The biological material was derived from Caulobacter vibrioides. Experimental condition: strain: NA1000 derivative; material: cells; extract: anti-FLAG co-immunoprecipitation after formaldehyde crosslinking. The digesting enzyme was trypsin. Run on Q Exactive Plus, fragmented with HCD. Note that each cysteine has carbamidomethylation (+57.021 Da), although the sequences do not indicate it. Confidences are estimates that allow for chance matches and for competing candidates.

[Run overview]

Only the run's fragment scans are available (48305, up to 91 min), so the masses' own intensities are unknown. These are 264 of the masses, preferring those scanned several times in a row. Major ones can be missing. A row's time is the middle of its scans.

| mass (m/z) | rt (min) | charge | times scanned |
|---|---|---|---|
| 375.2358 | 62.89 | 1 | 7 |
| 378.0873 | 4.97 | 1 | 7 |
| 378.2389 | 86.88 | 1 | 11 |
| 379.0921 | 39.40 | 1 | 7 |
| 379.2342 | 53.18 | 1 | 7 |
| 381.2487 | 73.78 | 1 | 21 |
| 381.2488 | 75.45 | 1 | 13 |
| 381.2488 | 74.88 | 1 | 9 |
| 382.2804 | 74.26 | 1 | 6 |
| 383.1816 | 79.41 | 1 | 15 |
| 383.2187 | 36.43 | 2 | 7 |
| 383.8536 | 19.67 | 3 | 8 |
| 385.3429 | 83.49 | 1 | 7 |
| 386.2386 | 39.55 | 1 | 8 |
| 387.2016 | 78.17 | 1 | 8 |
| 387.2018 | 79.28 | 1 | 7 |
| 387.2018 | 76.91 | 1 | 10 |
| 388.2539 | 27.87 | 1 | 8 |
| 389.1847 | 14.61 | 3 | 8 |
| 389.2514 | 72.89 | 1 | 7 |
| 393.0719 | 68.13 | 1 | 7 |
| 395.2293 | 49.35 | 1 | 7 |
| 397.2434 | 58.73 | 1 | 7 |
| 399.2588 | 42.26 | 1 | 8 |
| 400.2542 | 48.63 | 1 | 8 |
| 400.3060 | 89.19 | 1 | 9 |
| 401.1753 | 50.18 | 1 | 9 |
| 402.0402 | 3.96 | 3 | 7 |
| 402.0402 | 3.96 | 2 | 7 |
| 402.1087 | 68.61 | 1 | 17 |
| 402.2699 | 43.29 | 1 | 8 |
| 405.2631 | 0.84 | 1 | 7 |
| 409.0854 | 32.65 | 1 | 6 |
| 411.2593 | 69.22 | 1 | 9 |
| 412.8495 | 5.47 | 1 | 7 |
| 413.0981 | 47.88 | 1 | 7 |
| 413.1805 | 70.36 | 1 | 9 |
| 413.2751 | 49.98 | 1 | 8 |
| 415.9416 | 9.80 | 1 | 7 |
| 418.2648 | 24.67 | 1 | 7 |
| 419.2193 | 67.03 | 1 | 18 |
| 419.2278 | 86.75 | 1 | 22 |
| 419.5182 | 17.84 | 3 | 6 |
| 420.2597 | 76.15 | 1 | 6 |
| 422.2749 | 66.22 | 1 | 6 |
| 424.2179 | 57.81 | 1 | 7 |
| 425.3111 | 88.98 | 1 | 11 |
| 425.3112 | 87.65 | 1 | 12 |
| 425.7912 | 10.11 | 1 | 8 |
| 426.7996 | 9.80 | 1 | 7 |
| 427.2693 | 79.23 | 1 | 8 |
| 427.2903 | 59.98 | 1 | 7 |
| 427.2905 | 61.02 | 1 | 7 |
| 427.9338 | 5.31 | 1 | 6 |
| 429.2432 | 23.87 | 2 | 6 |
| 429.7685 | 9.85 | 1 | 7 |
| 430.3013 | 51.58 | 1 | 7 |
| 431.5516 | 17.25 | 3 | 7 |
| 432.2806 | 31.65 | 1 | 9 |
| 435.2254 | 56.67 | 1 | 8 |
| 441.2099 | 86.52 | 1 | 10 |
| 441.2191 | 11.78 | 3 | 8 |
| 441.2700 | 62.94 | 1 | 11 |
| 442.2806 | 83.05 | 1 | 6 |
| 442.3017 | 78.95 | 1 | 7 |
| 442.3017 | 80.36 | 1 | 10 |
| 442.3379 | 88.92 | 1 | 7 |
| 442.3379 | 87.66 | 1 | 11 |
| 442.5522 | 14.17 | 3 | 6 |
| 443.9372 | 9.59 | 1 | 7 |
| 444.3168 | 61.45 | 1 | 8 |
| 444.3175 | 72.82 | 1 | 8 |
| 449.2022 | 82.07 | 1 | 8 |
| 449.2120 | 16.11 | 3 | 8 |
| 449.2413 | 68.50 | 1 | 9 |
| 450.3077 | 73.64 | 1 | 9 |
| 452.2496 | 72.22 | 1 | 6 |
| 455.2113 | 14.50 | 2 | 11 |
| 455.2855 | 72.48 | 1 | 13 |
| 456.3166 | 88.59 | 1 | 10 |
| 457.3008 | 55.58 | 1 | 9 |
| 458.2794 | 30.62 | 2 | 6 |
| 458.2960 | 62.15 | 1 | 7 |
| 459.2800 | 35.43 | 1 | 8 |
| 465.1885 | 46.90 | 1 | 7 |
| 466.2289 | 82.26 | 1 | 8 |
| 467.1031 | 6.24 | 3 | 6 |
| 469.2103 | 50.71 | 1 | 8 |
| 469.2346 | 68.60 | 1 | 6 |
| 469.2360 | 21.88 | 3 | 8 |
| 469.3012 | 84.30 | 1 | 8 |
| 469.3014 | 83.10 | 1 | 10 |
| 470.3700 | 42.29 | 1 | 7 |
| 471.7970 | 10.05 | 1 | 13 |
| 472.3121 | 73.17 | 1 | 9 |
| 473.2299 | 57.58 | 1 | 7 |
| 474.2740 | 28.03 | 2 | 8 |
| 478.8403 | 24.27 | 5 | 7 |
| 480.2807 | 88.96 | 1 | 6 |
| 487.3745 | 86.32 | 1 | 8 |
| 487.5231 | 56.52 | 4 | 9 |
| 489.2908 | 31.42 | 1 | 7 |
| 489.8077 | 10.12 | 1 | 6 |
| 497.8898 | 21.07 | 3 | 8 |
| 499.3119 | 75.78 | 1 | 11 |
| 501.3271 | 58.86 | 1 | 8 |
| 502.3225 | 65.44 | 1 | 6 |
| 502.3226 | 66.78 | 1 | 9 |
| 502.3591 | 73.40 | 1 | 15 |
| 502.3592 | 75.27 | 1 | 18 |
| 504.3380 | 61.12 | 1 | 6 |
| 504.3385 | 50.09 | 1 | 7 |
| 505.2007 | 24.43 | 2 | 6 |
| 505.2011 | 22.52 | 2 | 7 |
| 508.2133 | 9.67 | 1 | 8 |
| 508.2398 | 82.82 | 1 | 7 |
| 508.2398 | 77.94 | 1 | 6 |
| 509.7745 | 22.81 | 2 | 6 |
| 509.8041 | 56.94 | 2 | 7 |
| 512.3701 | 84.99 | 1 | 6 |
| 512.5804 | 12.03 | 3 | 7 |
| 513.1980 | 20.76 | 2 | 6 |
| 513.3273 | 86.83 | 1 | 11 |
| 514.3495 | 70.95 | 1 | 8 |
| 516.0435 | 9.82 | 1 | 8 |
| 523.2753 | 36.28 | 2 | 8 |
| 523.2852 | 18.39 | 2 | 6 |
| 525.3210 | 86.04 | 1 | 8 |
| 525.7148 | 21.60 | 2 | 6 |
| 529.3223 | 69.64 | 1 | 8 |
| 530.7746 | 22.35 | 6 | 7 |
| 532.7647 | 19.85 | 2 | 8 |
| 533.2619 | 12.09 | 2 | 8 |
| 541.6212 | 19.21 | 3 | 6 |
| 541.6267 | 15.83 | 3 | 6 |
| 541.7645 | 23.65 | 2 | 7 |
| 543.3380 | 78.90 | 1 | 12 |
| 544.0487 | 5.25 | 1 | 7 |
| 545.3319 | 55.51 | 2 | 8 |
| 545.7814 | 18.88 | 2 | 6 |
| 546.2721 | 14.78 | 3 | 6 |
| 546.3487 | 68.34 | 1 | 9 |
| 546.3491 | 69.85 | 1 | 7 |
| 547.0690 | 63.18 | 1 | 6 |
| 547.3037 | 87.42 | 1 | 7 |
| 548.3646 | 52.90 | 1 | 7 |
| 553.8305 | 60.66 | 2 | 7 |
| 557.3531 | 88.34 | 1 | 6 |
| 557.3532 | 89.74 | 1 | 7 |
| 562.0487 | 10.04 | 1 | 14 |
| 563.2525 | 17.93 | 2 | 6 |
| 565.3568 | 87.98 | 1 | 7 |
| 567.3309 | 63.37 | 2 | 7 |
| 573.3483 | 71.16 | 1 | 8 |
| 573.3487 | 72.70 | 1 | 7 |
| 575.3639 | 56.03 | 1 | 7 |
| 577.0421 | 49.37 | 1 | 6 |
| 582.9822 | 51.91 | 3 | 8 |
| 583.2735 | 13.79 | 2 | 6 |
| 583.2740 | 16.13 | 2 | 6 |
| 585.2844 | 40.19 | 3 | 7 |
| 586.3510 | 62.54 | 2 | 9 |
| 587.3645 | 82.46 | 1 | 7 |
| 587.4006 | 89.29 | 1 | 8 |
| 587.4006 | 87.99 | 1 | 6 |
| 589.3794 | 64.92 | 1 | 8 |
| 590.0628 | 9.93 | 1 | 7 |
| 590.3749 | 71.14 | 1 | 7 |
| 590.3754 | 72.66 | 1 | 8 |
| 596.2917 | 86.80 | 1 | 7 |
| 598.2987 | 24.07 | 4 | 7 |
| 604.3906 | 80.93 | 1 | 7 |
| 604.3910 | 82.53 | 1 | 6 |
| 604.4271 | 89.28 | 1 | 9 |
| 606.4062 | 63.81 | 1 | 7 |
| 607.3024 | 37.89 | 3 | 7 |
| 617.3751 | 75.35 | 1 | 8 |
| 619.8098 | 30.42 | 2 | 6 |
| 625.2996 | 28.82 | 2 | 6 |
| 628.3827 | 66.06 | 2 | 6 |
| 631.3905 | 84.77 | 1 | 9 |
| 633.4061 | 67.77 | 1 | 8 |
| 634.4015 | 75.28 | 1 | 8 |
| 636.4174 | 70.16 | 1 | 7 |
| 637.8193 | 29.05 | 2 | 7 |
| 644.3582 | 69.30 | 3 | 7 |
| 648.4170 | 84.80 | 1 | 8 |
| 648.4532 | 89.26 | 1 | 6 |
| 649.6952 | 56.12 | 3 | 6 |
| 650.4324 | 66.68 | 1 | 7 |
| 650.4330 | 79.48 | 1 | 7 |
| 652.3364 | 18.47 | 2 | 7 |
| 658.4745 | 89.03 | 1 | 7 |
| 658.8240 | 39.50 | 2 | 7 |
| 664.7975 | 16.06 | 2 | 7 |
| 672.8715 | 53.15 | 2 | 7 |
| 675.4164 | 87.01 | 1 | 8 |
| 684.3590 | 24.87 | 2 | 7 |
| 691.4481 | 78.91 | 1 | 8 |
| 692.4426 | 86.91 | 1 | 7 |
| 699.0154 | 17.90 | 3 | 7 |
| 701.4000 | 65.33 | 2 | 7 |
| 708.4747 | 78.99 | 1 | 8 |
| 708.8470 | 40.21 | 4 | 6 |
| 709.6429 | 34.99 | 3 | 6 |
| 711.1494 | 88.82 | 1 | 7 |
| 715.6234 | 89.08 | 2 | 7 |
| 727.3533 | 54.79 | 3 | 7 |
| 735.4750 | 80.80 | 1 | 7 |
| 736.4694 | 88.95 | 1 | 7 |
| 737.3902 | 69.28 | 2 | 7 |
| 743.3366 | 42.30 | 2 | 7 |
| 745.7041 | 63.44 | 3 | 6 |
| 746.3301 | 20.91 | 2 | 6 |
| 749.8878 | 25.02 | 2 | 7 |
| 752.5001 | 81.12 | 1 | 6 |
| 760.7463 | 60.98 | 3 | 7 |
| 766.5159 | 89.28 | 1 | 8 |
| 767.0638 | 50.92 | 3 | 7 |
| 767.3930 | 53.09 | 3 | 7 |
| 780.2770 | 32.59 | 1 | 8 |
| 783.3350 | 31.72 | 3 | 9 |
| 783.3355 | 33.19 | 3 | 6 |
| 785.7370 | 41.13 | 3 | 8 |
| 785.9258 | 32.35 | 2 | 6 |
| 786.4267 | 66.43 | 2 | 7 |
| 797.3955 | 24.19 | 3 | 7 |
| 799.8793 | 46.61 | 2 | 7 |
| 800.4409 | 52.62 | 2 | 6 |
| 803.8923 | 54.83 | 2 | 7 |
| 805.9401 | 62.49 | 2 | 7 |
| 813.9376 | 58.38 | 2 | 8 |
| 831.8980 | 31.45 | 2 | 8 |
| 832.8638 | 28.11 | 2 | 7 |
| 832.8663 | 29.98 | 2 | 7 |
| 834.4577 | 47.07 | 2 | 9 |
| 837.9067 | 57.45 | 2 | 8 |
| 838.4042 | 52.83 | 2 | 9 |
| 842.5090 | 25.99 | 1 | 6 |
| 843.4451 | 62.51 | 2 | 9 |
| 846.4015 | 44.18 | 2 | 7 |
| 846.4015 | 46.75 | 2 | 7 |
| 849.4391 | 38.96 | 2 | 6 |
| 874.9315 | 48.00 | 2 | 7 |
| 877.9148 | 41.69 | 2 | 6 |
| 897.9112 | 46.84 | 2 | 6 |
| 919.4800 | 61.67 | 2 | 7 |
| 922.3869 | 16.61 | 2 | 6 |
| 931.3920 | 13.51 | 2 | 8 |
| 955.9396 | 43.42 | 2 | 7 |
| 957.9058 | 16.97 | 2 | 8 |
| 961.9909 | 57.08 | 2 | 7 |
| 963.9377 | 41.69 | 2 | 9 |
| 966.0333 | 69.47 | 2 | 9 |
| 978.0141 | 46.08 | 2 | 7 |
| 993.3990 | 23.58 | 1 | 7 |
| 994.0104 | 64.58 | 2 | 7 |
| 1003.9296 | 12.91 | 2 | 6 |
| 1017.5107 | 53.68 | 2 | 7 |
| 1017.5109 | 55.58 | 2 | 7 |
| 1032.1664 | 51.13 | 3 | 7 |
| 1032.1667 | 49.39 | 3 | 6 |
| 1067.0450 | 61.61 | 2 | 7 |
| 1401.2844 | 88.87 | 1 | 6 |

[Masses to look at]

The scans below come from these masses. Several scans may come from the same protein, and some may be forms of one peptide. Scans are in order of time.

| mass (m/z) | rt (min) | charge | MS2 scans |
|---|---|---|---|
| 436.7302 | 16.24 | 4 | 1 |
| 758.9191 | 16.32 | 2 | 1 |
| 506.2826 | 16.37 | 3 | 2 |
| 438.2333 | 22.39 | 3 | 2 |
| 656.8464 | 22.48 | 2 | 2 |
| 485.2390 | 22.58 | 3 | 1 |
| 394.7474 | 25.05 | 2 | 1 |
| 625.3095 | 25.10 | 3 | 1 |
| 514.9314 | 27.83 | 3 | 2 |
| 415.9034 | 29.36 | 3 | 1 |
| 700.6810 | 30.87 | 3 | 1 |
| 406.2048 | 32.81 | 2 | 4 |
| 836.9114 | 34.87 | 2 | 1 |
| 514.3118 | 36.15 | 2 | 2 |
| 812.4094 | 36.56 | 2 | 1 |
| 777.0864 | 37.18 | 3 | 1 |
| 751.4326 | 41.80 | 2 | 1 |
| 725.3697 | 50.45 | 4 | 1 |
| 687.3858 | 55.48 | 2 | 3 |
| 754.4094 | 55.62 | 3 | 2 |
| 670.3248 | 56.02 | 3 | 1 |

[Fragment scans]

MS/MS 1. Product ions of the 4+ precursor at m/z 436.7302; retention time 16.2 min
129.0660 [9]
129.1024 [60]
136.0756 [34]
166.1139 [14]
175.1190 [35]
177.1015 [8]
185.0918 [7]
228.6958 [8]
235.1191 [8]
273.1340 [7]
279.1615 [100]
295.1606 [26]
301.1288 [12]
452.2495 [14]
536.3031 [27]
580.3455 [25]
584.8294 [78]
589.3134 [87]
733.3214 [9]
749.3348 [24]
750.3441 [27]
Peak annotations: 589.3134 = y5 | 584.8294 = y10(2+) | 175.1190 = y1 | 136.0756 = imm(Y) | 536.3031 = y9(2+) | 295.1606 = y5(2+) | 580.3455 = internal-PPEKK | 452.2495 = internal-PPEK | 301.1288 = internal-YH | 129.0660 = b2 | 235.1191 = internal-HP | 273.1340 = internal-YH-CO | 185.0918 = internal-PS
Call: AGFYHPPEKKPSMVR (highly likely)
Protein: LasT-family rRNA methylase (CCNA_02605, A0A0H3CB27)

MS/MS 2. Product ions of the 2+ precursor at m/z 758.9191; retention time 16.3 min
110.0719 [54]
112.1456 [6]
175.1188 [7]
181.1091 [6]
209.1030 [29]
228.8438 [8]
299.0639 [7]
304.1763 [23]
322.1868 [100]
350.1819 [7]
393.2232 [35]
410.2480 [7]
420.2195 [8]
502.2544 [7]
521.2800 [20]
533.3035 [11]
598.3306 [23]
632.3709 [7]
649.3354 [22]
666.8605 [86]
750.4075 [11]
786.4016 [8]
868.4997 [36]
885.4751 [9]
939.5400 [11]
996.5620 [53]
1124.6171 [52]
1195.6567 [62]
Peak annotations: 322.1868 = b3 | 666.8605 = y13(2+) | 1195.6567 = y12 | 110.0719 = imm(H) | 996.5620 = y10 | 1124.6171 = y11 | 868.4997 = y8 | 393.2232 = b4 | 209.1030 = internal-HA | 598.3306 = y12(2+) | 304.1763 = b3-H2O | 649.3354 = b7 | 521.2800 = b5 | 533.3035 = y5 | 939.5400 = y9 | 750.4075 = precursor-NH3(2+) | 885.4751 = b9 | 786.4016 = b8 | 420.2195 = y4 | 175.1188 = y1 | 632.3709 = y6 | 181.1091 = internal-HA-CO
Call: ALHAQGAHVVLSGTR (almost certain)
Protein: 3-oxoacyl-[acyl-carrier-protein] reductase (CCNA_01747, A0A0H3C8Q3)

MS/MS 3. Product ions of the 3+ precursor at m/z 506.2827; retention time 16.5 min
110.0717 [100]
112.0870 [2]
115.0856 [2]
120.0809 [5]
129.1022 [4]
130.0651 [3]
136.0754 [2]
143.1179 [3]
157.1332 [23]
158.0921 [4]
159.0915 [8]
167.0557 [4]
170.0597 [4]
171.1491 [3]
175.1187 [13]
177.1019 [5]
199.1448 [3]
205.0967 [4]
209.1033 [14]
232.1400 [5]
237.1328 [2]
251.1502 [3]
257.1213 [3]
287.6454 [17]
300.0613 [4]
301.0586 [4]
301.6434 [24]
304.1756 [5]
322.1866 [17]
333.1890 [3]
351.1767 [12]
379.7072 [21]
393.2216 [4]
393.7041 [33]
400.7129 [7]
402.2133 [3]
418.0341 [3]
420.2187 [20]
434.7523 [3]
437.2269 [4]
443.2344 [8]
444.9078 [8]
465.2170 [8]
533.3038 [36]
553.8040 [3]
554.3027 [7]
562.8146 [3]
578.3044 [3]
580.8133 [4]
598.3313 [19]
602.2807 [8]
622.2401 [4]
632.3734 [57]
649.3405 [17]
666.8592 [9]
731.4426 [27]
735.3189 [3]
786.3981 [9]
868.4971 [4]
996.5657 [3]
The same neutral mass as scan 2, in a different charge state and at about the same time. Shared peaks include that scan's y1, y4, y5, y6, y8, y10, y12(2+) and y13(2+).
Peak annotations: 110.0717 = imm(H) | 632.3734 = y6 | 533.3038 = y5 | 393.7041 = b8(2+) | 731.4426 = y7 | 157.1332 = a2 | 420.2187 = y4 | 598.3313 = y12(2+) | 322.1866 = b3 | 649.3405 = b7 | 209.1033 = internal-HA | 175.1187 = y1 | 666.8592 = y13(2+) | 786.3981 = b8 | 444.9078 = y13(3+) | 443.2344 = b9(2+) | 554.3027 = y11-NH3(2+) | 304.1756 = b3-H2O | 868.4971 = y8 | 158.0921 = y1-NH3 | 393.2216 = b4 | 402.2133 = y4-H2O | 434.7523 = y8(2+) | 553.8040 = y11-H2O(2+) | 171.1491 = internal-VV-CO | 562.8146 = y11(2+) | 996.5657 = y10 | 251.1502 = internal-LH | 333.1890 = y3 | 199.1448 = internal-VV | 578.3044 = b6 | 237.1328 = internal-HV | 112.0870 = imm(R-NH3)
Call: ALHAQGAHVVLSGTR (almost certain)
Protein: 3-oxoacyl-[acyl-carrier-protein] reductase (CCNA_01747, A0A0H3C8Q3)

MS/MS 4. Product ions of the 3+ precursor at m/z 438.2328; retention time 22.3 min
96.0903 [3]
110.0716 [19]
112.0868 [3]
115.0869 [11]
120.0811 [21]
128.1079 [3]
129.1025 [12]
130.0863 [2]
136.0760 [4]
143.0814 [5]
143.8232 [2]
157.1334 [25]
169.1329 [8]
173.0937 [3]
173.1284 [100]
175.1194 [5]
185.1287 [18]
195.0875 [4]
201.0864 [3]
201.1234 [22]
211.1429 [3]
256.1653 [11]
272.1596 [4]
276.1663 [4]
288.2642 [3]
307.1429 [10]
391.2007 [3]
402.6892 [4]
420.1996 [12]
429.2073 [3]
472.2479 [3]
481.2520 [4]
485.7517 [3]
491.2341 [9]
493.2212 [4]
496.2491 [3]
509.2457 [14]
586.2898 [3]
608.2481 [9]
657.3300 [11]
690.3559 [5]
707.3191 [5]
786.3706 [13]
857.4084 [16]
Peak annotations: 173.1284 = a2 | 157.1334 = internal-LA-CO | 201.1234 = b2 | 110.0716 = imm(H) | 185.1287 = internal-LA | 857.4084 = y8 | 786.3706 = y7 | 420.1996 = y8-H2O(2+) | 129.1025 = y1-H2O | 256.1653 = internal-LAA | 115.0869 = internal-AA-CO | 657.3300 = y6 | 143.0814 = internal-AA | 272.1596 = b3 | 586.2898 = y5 | 485.7517 = y9(2+) | 429.2073 = y8(2+) | 201.0864 = internal-AE | 472.2479 = y4 | 130.0863 = y1-NH3
Call: SLAALAEANTHSK (almost certain)
Protein: PHB granule-associated protein, phasin2 (CCNA_02242, A0A0H3CBK2)

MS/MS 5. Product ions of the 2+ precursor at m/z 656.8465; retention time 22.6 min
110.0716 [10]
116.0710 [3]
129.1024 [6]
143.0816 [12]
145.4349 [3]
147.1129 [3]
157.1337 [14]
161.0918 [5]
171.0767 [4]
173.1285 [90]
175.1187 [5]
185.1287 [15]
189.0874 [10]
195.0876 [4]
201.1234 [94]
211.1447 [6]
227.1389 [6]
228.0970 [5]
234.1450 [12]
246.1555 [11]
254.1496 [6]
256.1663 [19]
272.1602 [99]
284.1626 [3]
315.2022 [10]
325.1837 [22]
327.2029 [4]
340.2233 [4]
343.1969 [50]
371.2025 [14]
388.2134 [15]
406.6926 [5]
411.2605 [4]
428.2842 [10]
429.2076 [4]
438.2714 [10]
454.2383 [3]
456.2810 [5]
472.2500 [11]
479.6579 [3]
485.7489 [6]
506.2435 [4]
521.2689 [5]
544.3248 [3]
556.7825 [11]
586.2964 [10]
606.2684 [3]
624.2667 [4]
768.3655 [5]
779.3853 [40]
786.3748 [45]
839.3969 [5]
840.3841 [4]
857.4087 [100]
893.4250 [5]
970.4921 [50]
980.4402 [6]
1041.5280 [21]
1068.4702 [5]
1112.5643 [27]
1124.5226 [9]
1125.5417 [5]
Same neutral mass as scan 4, at another charge and at about the same time. The peaks in common include scan 4's b2, b3, y4, y5, y7, y8, y8(2+) and y9(2+).
Peak annotations: 857.4087 = y8 | 272.1602 = b3 | 201.1234 = b2 | 173.1285 = a2 | 343.1969 = b4 | 970.4921 = y9 | 786.3748 = y7 | 1112.5643 = y11 | 325.1837 = b4-H2O | 1041.5280 = y10 | 256.1663 = internal-LAA | 185.1287 = internal-LA | 157.1337 = internal-LA-CO | 371.2025 = y3 | 143.0816 = internal-AA | 234.1450 = y2 | 472.2500 = y4 | 556.7825 = y11(2+) | 110.0716 = imm(H) | 586.2964 = y5 | 315.2022 = a4 | 428.2842 = a5 | 438.2714 = b5-H2O | 485.7489 = y9(2+) | 254.1496 = b3-H2O | 129.1024 = y1-H2O | 456.2810 = b5 | 521.2689 = y10(2+) | 768.3655 = y7-H2O | 839.3969 = y8-H2O | 327.2029 = internal-AALA | 840.3841 = y8-NH3 | 429.2076 = y8(2+) | 147.1129 = y1 | 454.2383 = y4-H2O
Call: SLAALAEANTHSK (almost certain)
Protein: PHB granule-associated protein, phasin2 (CCNA_02242, A0A0H3CBK2)

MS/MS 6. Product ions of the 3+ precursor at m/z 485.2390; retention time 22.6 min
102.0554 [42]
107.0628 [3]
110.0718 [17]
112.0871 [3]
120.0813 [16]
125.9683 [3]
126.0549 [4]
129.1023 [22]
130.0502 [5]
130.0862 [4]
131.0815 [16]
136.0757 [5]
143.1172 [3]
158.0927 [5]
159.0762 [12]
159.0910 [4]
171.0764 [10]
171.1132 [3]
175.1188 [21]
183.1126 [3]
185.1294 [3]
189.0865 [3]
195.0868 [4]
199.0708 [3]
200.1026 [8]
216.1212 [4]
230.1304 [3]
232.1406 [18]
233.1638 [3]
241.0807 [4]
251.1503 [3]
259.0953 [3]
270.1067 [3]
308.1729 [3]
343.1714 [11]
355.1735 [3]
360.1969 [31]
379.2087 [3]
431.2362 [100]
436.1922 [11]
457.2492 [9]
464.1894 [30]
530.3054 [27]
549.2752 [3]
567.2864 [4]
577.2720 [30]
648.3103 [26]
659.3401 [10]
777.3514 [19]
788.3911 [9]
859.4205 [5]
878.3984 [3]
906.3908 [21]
Peak annotations: 431.2362 = y4 | 102.0554 = a1 | 360.1969 = y3 | 464.1894 = b5-H2O | 577.2720 = b6-H2O | 530.3054 = y5 | 648.3103 = b7-H2O | 906.3908 = b9-H2O | 175.1188 = y1 | 777.3514 = b8-H2O | 232.1406 = y2 | 110.0718 = imm(H) | 131.0815 = internal-SA-CO | 159.0762 = internal-SA | 343.1714 = y3-NH3 | 659.3401 = y6 | 788.3911 = y7 | 200.1026 = internal-AQ | 158.0927 = y1-NH3 | 859.4205 = y8 | 216.1212 = y4(2+) | 195.0868 = internal-GH | 185.1294 = internal-LA | 199.0708 = b2-H2O | 189.0865 = a2 | 112.0871 = imm(R-NH3) | 379.2087 = internal-AGHL | 171.1132 = internal-VA | 143.1172 = internal-VA-CO | 251.1503 = internal-HL | 270.1067 = b3-H2O | 308.1729 = internal-GHL
Call: ESAGHLAEEVAQGR (almost certain)
Protein: LasT-family rRNA methylase (CCNA_02605, A0A0H3CB27)

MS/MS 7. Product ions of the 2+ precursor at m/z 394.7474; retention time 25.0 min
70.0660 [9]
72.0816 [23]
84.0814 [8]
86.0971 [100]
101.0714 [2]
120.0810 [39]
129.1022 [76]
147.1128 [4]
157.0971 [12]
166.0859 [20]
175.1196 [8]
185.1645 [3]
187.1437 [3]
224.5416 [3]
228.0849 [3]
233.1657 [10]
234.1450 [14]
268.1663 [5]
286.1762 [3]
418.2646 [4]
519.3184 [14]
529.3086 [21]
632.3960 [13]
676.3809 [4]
Peak annotations: 86.0971 = imm(L/I) | 129.1022 = a2 | 72.0816 = imm(V) | 519.3184 = y5 | 234.1450 = y2 | 632.3960 = y6 | 157.0971 = b2 | 84.0814 = imm(K-NH3) | 268.1663 = internal-ITA-H2O | 418.2646 = y4 | 147.1128 = y1 | 286.1762 = internal-ITA
Call: GVITALSK (almost certain)
Protein: LasT-family rRNA methylase (CCNA_02605, A0A0H3CB27)

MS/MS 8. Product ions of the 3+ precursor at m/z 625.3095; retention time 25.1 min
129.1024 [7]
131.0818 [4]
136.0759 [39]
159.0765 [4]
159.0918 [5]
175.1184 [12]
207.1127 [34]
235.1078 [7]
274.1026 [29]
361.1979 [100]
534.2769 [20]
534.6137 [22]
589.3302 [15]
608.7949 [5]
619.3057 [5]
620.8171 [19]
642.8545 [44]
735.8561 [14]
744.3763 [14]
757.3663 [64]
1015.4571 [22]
Peak annotations: 361.1979 = y2 | 757.3663 = b14(2+) | 274.1026 = b3 | 534.6137 = y13(3+) isotope | 534.2769 = y13(3+) | 735.8561 = y12-NH3(2+) | 744.3763 = y12(2+) | 175.1184 = y1 | 619.3057 = precursor-H2O(3+) | 159.0918 = imm(W) | 608.7949 = y9(2+) | 159.0765 = b2 | 131.0818 = a2
Call: TGDLSALPSRRDEDWR (highly likely)
Protein: FeS assembly protein SufD (sufD, A0A0H3C7S9)

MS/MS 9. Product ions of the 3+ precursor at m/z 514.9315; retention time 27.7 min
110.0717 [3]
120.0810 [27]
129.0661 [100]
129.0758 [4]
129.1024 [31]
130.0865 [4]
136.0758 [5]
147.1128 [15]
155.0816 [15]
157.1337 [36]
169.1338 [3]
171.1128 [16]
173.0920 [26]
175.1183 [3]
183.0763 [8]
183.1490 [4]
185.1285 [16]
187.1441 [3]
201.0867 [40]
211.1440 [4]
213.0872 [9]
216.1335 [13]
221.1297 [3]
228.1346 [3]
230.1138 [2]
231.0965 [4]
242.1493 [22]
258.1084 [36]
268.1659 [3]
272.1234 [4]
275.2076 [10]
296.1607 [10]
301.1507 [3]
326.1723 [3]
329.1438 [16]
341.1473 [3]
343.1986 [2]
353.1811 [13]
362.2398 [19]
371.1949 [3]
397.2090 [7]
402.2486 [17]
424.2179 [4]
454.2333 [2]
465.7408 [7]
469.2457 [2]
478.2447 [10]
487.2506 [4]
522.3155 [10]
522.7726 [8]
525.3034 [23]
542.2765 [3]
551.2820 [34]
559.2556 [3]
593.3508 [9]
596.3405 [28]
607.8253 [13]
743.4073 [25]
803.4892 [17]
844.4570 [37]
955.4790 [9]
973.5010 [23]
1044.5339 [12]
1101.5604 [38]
Peak annotations: 129.0661 = b2 | 201.0867 = internal-AE | 1101.5604 = y10 | 844.4570 = y7 | 258.1084 = b3 | 157.1337 = internal-AL-CO | 551.2820 = y10(2+) | 129.1024 = y1-H2O | 596.3405 = y5 | 120.0810 = imm(F) | 173.0920 = internal-AE-CO | 743.4073 = y6 | 973.5010 = y8 | 525.3034 = y4 | 242.1493 = internal-ALG | 362.2398 = y3 | 185.1285 = internal-AL | 329.1438 = b4 | 171.1128 = internal-LG | 147.1128 = y1 | 216.1335 = internal-SK | 607.8253 = y11(2+) | 1044.5339 = y9 | 478.2447 = y8-H2O(2+) | 275.2076 = y2 | 213.0872 = internal-ET-H2O | 183.0763 = internal-AE-H2O | 522.7726 = y9(2+) | 136.0758 = imm(Y) | 272.1234 = internal-AEA | 130.0865 = y1-NH3 | 487.2506 = y8(2+) | 231.0965 = internal-ET | 424.2179 = b5-H2O | 371.1949 = internal-EALG | 542.2765 = y10-H2O(2+) | 301.1507 = a4 | 230.1138 = a3
Call: GAEALGAETFAYSKK (almost certain)
Protein: PHB granule-associated protein, phasin2 (CCNA_02242, A0A0H3CBK2)

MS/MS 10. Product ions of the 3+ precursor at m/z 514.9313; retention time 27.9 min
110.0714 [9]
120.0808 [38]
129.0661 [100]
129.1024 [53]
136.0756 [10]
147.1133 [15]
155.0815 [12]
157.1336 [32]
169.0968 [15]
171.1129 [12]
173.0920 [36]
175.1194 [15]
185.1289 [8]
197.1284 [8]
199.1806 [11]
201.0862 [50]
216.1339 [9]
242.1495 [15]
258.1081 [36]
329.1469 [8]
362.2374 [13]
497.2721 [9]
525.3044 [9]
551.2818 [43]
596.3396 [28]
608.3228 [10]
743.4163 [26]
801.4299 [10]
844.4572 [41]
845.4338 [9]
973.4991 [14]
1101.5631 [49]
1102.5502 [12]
The same precursor as scan 9 and at about the same time. Recurring here: that scan's y3, y4, y5, y6, y7, y8, y10 and y10(2+).
Peak annotations: 129.0661 = b2 | 129.1024 = y1-H2O | 201.0862 = internal-AE | 1101.5631 = y10 | 551.2818 = y10(2+) | 844.4572 = y7 | 120.0808 = imm(F) | 258.1081 = b3 | 173.0920 = internal-AE-CO | 157.1336 = internal-AL-CO | 596.3396 = y5 | 743.4163 = y6 | 147.1133 = y1 | 242.1495 = internal-ALG | 973.4991 = y8 | 362.2374 = y3 | 171.1129 = internal-LG | 136.0756 = imm(Y) | 216.1339 = internal-SK | 525.3044 = y4 | 329.1469 = b4 | 185.1289 = internal-AL
Call: GAEALGAETFAYSKK (almost certain)
Protein: PHB granule-associated protein, phasin2 (CCNA_02242, A0A0H3CBK2)

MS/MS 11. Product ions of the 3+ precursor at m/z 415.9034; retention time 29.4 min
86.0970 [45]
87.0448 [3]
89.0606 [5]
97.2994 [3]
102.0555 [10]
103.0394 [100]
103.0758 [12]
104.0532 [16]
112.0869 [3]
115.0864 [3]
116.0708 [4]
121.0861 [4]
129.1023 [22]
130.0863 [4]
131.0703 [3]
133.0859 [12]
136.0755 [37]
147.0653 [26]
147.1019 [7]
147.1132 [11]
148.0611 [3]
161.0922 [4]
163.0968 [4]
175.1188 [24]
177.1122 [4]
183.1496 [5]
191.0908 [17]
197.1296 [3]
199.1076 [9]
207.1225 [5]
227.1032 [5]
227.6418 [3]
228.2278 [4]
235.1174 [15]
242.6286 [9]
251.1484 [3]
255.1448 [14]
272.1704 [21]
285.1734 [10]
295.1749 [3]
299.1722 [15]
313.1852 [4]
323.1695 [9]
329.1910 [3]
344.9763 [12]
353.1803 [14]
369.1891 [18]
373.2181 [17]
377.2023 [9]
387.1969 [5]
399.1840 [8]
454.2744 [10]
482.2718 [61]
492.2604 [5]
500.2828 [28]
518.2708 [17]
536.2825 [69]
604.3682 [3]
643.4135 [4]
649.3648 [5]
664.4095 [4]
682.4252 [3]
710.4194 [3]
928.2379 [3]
Peak annotations: 536.2825 = y4 | 482.2718 = b4-H2O | 86.0970 = imm(L/I) | 136.0755 = imm(Y) | 500.2828 = b4 | 175.1188 = y1 | 272.1704 = y2 | 369.1891 = b3-H2O | 373.2181 = y3 | 518.2708 = y4-H2O | 299.1722 = b5(2+) | 255.1448 = y2-NH3 | 102.0555 = a1 | 199.1076 = internal-TP | 649.3648 = y5 | 387.1969 = b3 | 710.4194 = b6 | 112.0869 = imm(R-NH3) | 682.4252 = a6
Call: ETRLPIYTPR (almost certain)
Protein: LasT-family rRNA methylase (CCNA_02605, A0A0H3CB27)

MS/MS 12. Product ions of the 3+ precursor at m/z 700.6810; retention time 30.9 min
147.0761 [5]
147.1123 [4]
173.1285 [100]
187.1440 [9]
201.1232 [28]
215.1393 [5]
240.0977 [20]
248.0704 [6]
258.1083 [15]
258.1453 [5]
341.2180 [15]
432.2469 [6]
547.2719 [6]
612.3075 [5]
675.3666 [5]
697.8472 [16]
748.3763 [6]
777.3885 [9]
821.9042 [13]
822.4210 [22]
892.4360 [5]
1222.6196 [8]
Peak annotations: 173.1285 = a2 | 201.1232 = b2 | 822.4210 = y7 | 240.0977 = internal-EQ-H2O | 697.8472 = y13(2+) | 258.1083 = internal-EQ | 821.9042 = y15(2+) | 777.3885 = b14(2+) | 1222.6196 = y11 | 432.2469 = y4 | 547.2719 = y5 | 748.3763 = y14(2+) | 675.3666 = y6 | 258.1453 = y2-H2O | 147.1123 = y1
Call: TVEQFTTASNQAFKDGVEK (almost certain)
Protein: PHB granule-associated protein, phasin2 (CCNA_02242, A0A0H3CBK2)

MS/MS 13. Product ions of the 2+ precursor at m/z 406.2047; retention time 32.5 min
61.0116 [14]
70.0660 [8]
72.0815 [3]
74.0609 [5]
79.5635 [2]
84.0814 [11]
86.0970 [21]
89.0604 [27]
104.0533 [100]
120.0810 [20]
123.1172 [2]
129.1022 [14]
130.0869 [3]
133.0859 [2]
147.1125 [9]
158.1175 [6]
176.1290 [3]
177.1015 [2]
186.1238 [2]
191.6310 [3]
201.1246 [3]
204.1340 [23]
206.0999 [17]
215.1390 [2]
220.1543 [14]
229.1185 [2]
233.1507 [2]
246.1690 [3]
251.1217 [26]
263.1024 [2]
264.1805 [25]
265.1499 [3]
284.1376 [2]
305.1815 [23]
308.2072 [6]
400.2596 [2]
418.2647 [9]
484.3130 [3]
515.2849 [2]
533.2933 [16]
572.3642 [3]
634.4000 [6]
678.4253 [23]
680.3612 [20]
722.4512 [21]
Peak annotations: 104.0533 = imm(M) | 251.1217 = a2 | 305.1815 = y3 | 204.1340 = y2 | 86.0970 = imm(L/I) | 680.3612 = y6 | 120.0810 = imm(F) | 533.2933 = y5 | 129.1022 = y1-H2O | 84.0814 = imm(K-NH3) | 418.2647 = y4 | 147.1125 = y1 | 74.0609 = imm(T) | 130.0869 = y1-NH3 | 201.1246 = y4-NH3(2+) | 263.1024 = internal-FD | 186.1238 = y2-H2O | 229.1185 = internal-DL | 215.1390 = internal-LT | 515.2849 = y5-H2O
Call: MFDLTGK (almost certain)
Protein: 3-oxoacyl-[acyl-carrier-protein] reductase (CCNA_01747, A0A0H3C8Q3)

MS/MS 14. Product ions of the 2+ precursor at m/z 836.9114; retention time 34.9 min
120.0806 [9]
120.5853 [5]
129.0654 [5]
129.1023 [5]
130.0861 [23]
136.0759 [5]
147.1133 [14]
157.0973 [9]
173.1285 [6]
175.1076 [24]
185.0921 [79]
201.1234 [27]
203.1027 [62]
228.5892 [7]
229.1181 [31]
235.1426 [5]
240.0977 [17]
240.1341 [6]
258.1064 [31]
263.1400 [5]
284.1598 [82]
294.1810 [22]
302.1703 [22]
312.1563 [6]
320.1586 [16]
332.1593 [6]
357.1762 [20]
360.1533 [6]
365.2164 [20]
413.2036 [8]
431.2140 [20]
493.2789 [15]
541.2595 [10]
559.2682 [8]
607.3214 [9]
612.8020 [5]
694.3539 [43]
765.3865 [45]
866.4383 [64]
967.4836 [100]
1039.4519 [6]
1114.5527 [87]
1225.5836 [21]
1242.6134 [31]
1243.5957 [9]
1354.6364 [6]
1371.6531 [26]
Peak annotations: 967.4836 = y9 | 1114.5527 = y10 | 284.1598 = b3-H2O | 185.0921 = b2-H2O | 866.4383 = y8 | 203.1027 = b2 | 765.3865 = y7 | 694.3539 = y6 | 229.1181 = internal-VE | 1242.6134 = y11 | 258.1064 = internal-EQ | 201.1234 = internal-TV | 1371.6531 = y12 | 175.1076 = a2 | 130.0861 = y1-NH3 | 302.1703 = b3 | 294.1810 = y2 | 1225.5836 = y11-NH3 | 357.1762 = internal-VEQ | 431.2140 = b4 | 365.2164 = y3 | 240.0977 = internal-EQ-H2O | 493.2789 = y4 | 147.1133 = y1 | 541.2595 = b5-H2O | 120.0806 = imm(F) | 607.3214 = y5 | 413.2036 = b4-H2O | 559.2682 = b5 | 1354.6364 = y12-NH3 | 173.1285 = internal-TV-CO | 612.8020 = y11-H2O(2+) | 129.1023 = y1-H2O
Call: TTVEQFTTASNQAFK (almost certain)
Protein: PHB granule-associated protein, phasin2 (CCNA_02242, A0A0H3CBK2)

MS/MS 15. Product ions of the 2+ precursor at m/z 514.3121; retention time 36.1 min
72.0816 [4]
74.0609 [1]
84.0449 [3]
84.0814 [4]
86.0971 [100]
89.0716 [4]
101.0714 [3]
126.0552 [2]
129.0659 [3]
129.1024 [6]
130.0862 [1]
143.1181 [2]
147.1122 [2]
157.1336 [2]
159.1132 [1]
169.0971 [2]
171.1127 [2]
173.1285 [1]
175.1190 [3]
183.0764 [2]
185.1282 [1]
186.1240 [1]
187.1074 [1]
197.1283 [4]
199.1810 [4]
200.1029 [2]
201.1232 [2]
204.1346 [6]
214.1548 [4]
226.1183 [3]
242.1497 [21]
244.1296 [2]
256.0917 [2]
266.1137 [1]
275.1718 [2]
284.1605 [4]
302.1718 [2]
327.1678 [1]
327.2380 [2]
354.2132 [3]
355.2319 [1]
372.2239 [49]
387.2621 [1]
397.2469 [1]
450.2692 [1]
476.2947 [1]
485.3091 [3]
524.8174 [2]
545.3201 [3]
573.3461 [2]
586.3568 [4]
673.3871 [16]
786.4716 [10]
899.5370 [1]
Peak annotations: 86.0971 = imm(L/I) | 372.2239 = y4 | 242.1497 = b3 | 673.3871 = y7 | 786.4716 = y8 | 204.1346 = y2 | 129.1024 = y1-H2O | 586.3568 = y6 | 214.1548 = a3 | 284.1605 = internal-LST-H2O | 84.0814 = imm(K-NH3) | 485.3091 = y5 | 354.2132 = y4-H2O | 101.0714 = a2 | 226.1183 = internal-PAG | 129.0659 = b2 | 275.1718 = y3 | 147.1122 = y1 | 327.2380 = a4 | 143.1181 = internal-GI-CO | 201.1232 = internal-LS | 169.0971 = internal-PA | 302.1718 = internal-LST | 171.1127 = internal-GI | 186.1240 = y2-H2O | 187.1074 = y2-NH3 | 355.2319 = b4 | 173.1285 = internal-LS-CO | 130.0862 = y1-NH3 | 74.0609 = imm(T)
Call: AGILSTIPAGK (almost certain)
Protein: 3-oxoacyl-[acyl-carrier-protein] reductase (CCNA_01747, A0A0H3C8Q3)

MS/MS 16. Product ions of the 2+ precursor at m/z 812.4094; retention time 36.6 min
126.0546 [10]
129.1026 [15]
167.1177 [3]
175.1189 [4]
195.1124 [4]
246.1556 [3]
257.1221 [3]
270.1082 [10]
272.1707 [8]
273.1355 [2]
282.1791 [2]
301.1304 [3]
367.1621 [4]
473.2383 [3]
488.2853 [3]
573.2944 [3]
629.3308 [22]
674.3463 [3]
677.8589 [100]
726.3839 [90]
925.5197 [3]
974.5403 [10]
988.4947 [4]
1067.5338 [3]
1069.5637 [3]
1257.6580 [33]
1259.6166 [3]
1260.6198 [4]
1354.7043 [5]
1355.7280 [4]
Peak annotations: 677.8589 = y14(2+) | 726.3839 = y15(2+) | 1257.6580 = y13 | 629.3308 = y13(2+) | 270.1082 = b3 | 974.5403 = y10 | 272.1707 = y2 | 1354.7043 = y14 | 367.1621 = b4 | 195.1124 = internal-PP | 175.1189 = y1 | 167.1177 = internal-PP-CO
Call: GDPPPGEGGIGGVYVPR (highly likely)
Protein: Methylenetetrahydrofolate reductase (CCNA_02224, A0A0H3C9A8)

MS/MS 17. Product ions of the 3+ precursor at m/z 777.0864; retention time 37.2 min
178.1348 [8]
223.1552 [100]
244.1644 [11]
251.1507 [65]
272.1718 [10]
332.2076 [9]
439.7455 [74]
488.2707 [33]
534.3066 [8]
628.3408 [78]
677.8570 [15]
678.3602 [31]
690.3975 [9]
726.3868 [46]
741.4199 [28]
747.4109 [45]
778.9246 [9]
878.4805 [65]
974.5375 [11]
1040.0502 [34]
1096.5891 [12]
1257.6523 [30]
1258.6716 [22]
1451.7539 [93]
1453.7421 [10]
Compared with scan 16, this peptide measures about 705.43 Da heavier. Recurring here: scan 16's y2, y10, y13, y14(2+) and y15(2+).
Peak annotations: 223.1552 = a2 | 1451.7539 = y15 | 439.7455 = b8(2+) | 251.1507 = b2 | 878.4805 = b8 | 726.3868 = y15(2+) | 747.4109 = y7 | 1040.0502 = y21(2+) | 488.2707 = b9(2+) | 678.3602 = b13(2+) | 1257.6523 = y13 | 677.8570 = y14(2+) | 1096.5891 = y22(2+) | 974.5375 = y10 | 272.1718 = y2 | 332.2076 = b3-H2O | 690.3975 = y6 | 534.3066 = y4
Call: HIVSLRGDPPPGEGGIGGVYVPR (highly likely)
Protein: Methylenetetrahydrofolate reductase (CCNA_02224, A0A0H3C9A8)

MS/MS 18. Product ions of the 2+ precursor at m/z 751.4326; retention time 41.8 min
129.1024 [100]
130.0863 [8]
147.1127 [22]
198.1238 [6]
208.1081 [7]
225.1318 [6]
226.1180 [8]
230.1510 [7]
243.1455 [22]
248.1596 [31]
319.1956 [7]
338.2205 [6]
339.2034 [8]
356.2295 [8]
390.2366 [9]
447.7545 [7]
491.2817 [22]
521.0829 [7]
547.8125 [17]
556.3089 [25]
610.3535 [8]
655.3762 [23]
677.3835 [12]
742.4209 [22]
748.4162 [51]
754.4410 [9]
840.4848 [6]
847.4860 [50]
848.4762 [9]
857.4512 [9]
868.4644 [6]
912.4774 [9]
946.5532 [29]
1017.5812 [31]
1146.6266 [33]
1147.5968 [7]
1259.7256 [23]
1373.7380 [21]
Peak annotations: 129.1024 = y1-H2O | 748.4162 = y8 | 847.4860 = y9 | 1146.6266 = y12 | 248.1596 = y2 | 1017.5812 = y11 | 946.5532 = y10 | 556.3089 = b5 | 655.3762 = b6 | 1259.7256 = y13 | 742.4209 = precursor-H2O(2+) | 243.1455 = b2 | 491.2817 = y5 | 147.1127 = y1 | 1373.7380 = y14 | 547.8125 = b11-H2O(2+) | 677.3835 = y7 | 754.4410 = b7 | 390.2366 = y4 | 226.1180 = b2-NH3 | 339.2034 = b3-NH3 | 356.2295 = b3 | 130.0863 = y1-NH3 | 319.1956 = y3 | 230.1510 = y2-H2O | 447.7545 = b9-H2O(2+) | 338.2205 = b3-H2O | 225.1318 = b2-H2O
Call: KNLEAVVASVTAATK (almost certain)
Protein: PHB granule-associated protein, phasin2 (CCNA_02242, A0A0H3CBK2)

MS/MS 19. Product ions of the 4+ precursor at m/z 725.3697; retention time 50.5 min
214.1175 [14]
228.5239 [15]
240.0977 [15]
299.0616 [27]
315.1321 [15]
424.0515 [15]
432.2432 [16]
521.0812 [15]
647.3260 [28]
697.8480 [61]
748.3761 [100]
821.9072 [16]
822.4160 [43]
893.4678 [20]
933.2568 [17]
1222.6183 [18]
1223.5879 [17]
Against scan 12, the neutral mass is about 798.43 Da heavier. Recurring here: that scan's y4, y11, y13(2+), y14(2+) and y15(2+).
Peak annotations: 748.3761 = y14(2+) | 697.8480 = y13(2+) | 647.3260 = y12(2+) | 893.4678 = y8 | 1222.6183 = y11 | 821.9072 = y15(2+) | 432.2432 = y4 | 315.1321 = internal-AEN | 214.1175 = b3
Call: AAAENLKTTVEQFTTASNQAFKDGVEK (highly likely)
Protein: PHB granule-associated protein, phasin2 (CCNA_02242, A0A0H3CBK2)

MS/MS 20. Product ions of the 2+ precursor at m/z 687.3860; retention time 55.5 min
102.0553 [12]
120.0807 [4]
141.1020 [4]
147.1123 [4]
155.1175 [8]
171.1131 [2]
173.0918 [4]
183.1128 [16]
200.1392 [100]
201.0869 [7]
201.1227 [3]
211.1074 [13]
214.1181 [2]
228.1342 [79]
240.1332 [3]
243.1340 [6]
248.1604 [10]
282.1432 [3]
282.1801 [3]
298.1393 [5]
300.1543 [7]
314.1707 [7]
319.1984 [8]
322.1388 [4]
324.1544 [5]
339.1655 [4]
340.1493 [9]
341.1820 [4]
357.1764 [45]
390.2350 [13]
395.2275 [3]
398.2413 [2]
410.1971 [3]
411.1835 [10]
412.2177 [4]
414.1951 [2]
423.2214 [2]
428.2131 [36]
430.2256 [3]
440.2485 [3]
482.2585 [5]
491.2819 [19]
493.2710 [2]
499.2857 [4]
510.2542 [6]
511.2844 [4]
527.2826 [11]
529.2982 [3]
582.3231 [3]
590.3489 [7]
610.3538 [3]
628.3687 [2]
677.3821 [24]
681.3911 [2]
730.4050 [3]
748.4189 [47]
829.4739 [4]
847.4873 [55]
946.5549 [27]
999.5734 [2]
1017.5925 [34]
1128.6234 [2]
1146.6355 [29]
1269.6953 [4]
Against scan 18, this peptide measures about 128.09 Da lighter. Shared peaks include scan 18's y4, y5, y7, y8, y9, y10, y11 and y12. Shifted by that mass: that scan's b3 to 228.1342 (b2 here), b5 to 428.2131 (b4 here), b6 to 527.2826 (b5 here).
Peak annotations: 200.1392 = a2 | 228.1342 = b2 | 847.4873 = y9 | 748.4189 = y8 | 357.1764 = b3 | 428.2131 = b4 | 1017.5925 = y11 | 1146.6355 = y12 | 946.5549 = y10 | 677.3821 = y7 | 491.2819 = y5 | 183.1128 = internal-VT-H2O | 211.1074 = b2-NH3 | 390.2350 = y4 | 102.0553 = imm(E) | 527.2826 = b5 | 248.1604 = y2 | 411.1835 = b4-NH3 | 340.1493 = b3-NH3 | 319.1984 = y3 | 314.1707 = internal-LEA | 300.1543 = internal-EAV | 590.3489 = y6 | 201.0869 = internal-EA | 243.1340 = internal-LE | 510.2542 = b5-NH3 | 499.2857 = a5 | 339.1655 = b3-H2O | 173.0918 = internal-TA | 147.1123 = y1 | 829.4739 = y9-H2O | 282.1432 = internal-EAV-H2O | 730.4050 = y8-H2O | 201.1227 = internal-VT | 171.1131 = internal-AV | 1128.6234 = y12-H2O | 999.5734 = y11-H2O
Call: NLEAVVASVTAATK (almost certain)
Protein: PHB granule-associated protein, phasin2 (CCNA_02242, A0A0H3CBK2)

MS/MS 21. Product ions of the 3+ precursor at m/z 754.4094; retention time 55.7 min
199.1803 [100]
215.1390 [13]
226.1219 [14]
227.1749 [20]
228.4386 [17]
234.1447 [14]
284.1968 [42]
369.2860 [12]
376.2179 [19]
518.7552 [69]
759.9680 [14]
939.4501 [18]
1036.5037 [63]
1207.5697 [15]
Peak annotations: 199.1803 = a2 | 518.7552 = y10(2+) | 1036.5037 = y10 | 284.1968 = b3 | 227.1749 = b2 | 376.2179 = y4 | 939.4501 = y9 | 1207.5697 = y12 | 234.1447 = y2 | 215.1390 = internal-IT
Call: IIGITSIVGVTGNPGQTNYAASK (highly likely)
Protein: 3-oxoacyl-[acyl-carrier-protein] reductase (CCNA_01747, A0A0H3C8Q3)

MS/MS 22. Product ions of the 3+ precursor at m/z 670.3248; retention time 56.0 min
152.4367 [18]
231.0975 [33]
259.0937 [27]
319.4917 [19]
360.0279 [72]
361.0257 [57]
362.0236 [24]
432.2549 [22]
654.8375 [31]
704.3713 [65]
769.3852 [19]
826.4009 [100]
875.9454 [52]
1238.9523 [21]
Peak annotations: 826.4009 = y13(2+) | 704.3713 = y11(2+) | 875.9454 = y14(2+) | 231.0975 = a2 | 654.8375 = y10(2+) | 259.0937 = b2 | 432.2549 = y4
Call: EEVDEVIREYWETGVR (highly likely)
Protein: Methylenetetrahydrofolate reductase (CCNA_02224, A0A0H3C9A8)

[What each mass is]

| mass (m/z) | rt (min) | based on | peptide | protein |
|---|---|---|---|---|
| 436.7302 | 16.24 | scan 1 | AGFYHPPEKKPSMVR | LasT-family rRNA methylase (A0A0H3CB27) |
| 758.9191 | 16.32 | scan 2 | ALHAQGAHVVLSGTR | 3-oxoacyl-[acyl-carrier-protein] reductase (A0A0H3C8Q3) |
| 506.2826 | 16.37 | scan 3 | ALHAQGAHVVLSGTR | 3-oxoacyl-[acyl-carrier-protein] reductase (A0A0H3C8Q3) |
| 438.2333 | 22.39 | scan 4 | SLAALAEANTHSK | PHB granule-associated protein, phasin2 (A0A0H3CBK2) |
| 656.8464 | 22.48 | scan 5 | SLAALAEANTHSK | PHB granule-associated protein, phasin2 (A0A0H3CBK2) |
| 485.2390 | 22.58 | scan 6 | ESAGHLAEEVAQGR | LasT-family rRNA methylase (A0A0H3CB27) |
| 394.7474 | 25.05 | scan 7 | GVITALSK | LasT-family rRNA methylase (A0A0H3CB27) |
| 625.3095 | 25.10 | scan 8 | TGDLSALPSRRDEDWR | sufD |
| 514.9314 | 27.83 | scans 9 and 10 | GAEALGAETFAYSKK | PHB granule-associated protein, phasin2 (A0A0H3CBK2) |
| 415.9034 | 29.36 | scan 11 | ETRLPIYTPR | LasT-family rRNA methylase (A0A0H3CB27) |
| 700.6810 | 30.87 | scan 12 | TVEQFTTASNQAFKDGVEK | PHB granule-associated protein, phasin2 (A0A0H3CBK2) |
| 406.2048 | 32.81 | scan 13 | MFDLTGK | 3-oxoacyl-[acyl-carrier-protein] reductase (A0A0H3C8Q3) |
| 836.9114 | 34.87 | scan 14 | TTVEQFTTASNQAFK | PHB granule-associated protein, phasin2 (A0A0H3CBK2) |
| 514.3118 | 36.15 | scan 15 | AGILSTIPAGK | 3-oxoacyl-[acyl-carrier-protein] reductase (A0A0H3C8Q3) |
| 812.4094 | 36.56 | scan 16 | GDPPPGEGGIGGVYVPR | Methylenetetrahydrofolate reductase (A0A0H3C9A8) |
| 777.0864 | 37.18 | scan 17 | HIVSLRGDPPPGEGGIGGVYVPR | Methylenetetrahydrofolate reductase (A0A0H3C9A8) |
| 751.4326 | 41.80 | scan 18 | KNLEAVVASVTAATK | PHB granule-associated protein, phasin2 (A0A0H3CBK2) |
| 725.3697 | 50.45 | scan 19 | AAAENLKTTVEQFTTASNQAFKDGVEK | PHB granule-associated protein, phasin2 (A0A0H3CBK2) |
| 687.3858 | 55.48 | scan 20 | NLEAVVASVTAATK | PHB granule-associated protein, phasin2 (A0A0H3CBK2) |
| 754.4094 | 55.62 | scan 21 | IIGITSIVGVTGNPGQTNYAASK | 3-oxoacyl-[acyl-carrier-protein] reductase (A0A0H3C8Q3) |
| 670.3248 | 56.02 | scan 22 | EEVDEVIREYWETGVR | Methylenetetrahydrofolate reductase (A0A0H3C9A8) |

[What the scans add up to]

- Scans 1, 6, 7 and 11: 4 peptides of LasT-family rRNA methylase (CCNA_02605, A0A0H3CB27). These scans cover residues 92-115, 203-217 and 238-245 of its 263 residues.
- Scans 2, 3, 13, 15 and 21: 4 peptides of 3-oxoacyl-[acyl-carrier-protein] reductase (CCNA_01747, A0A0H3C8Q3). These scans cover residues 1-7, 25-39, 135-157 and 200-210 of its 246 residues.
- Scans 4, 5, 9, 10, 12, 14, 18, 19 and 20: 7 peptides of PHB granule-associated protein, phasin2 (CCNA_02242, A0A0H3CBK2). These scans cover residues 2-71 of its 144 residues.
- Scans 16, 17 and 22: 3 peptides of Methylenetetrahydrofolate reductase (CCNA_02224, A0A0H3C9A8). These scans cover residues 97-135 of its 314 residues.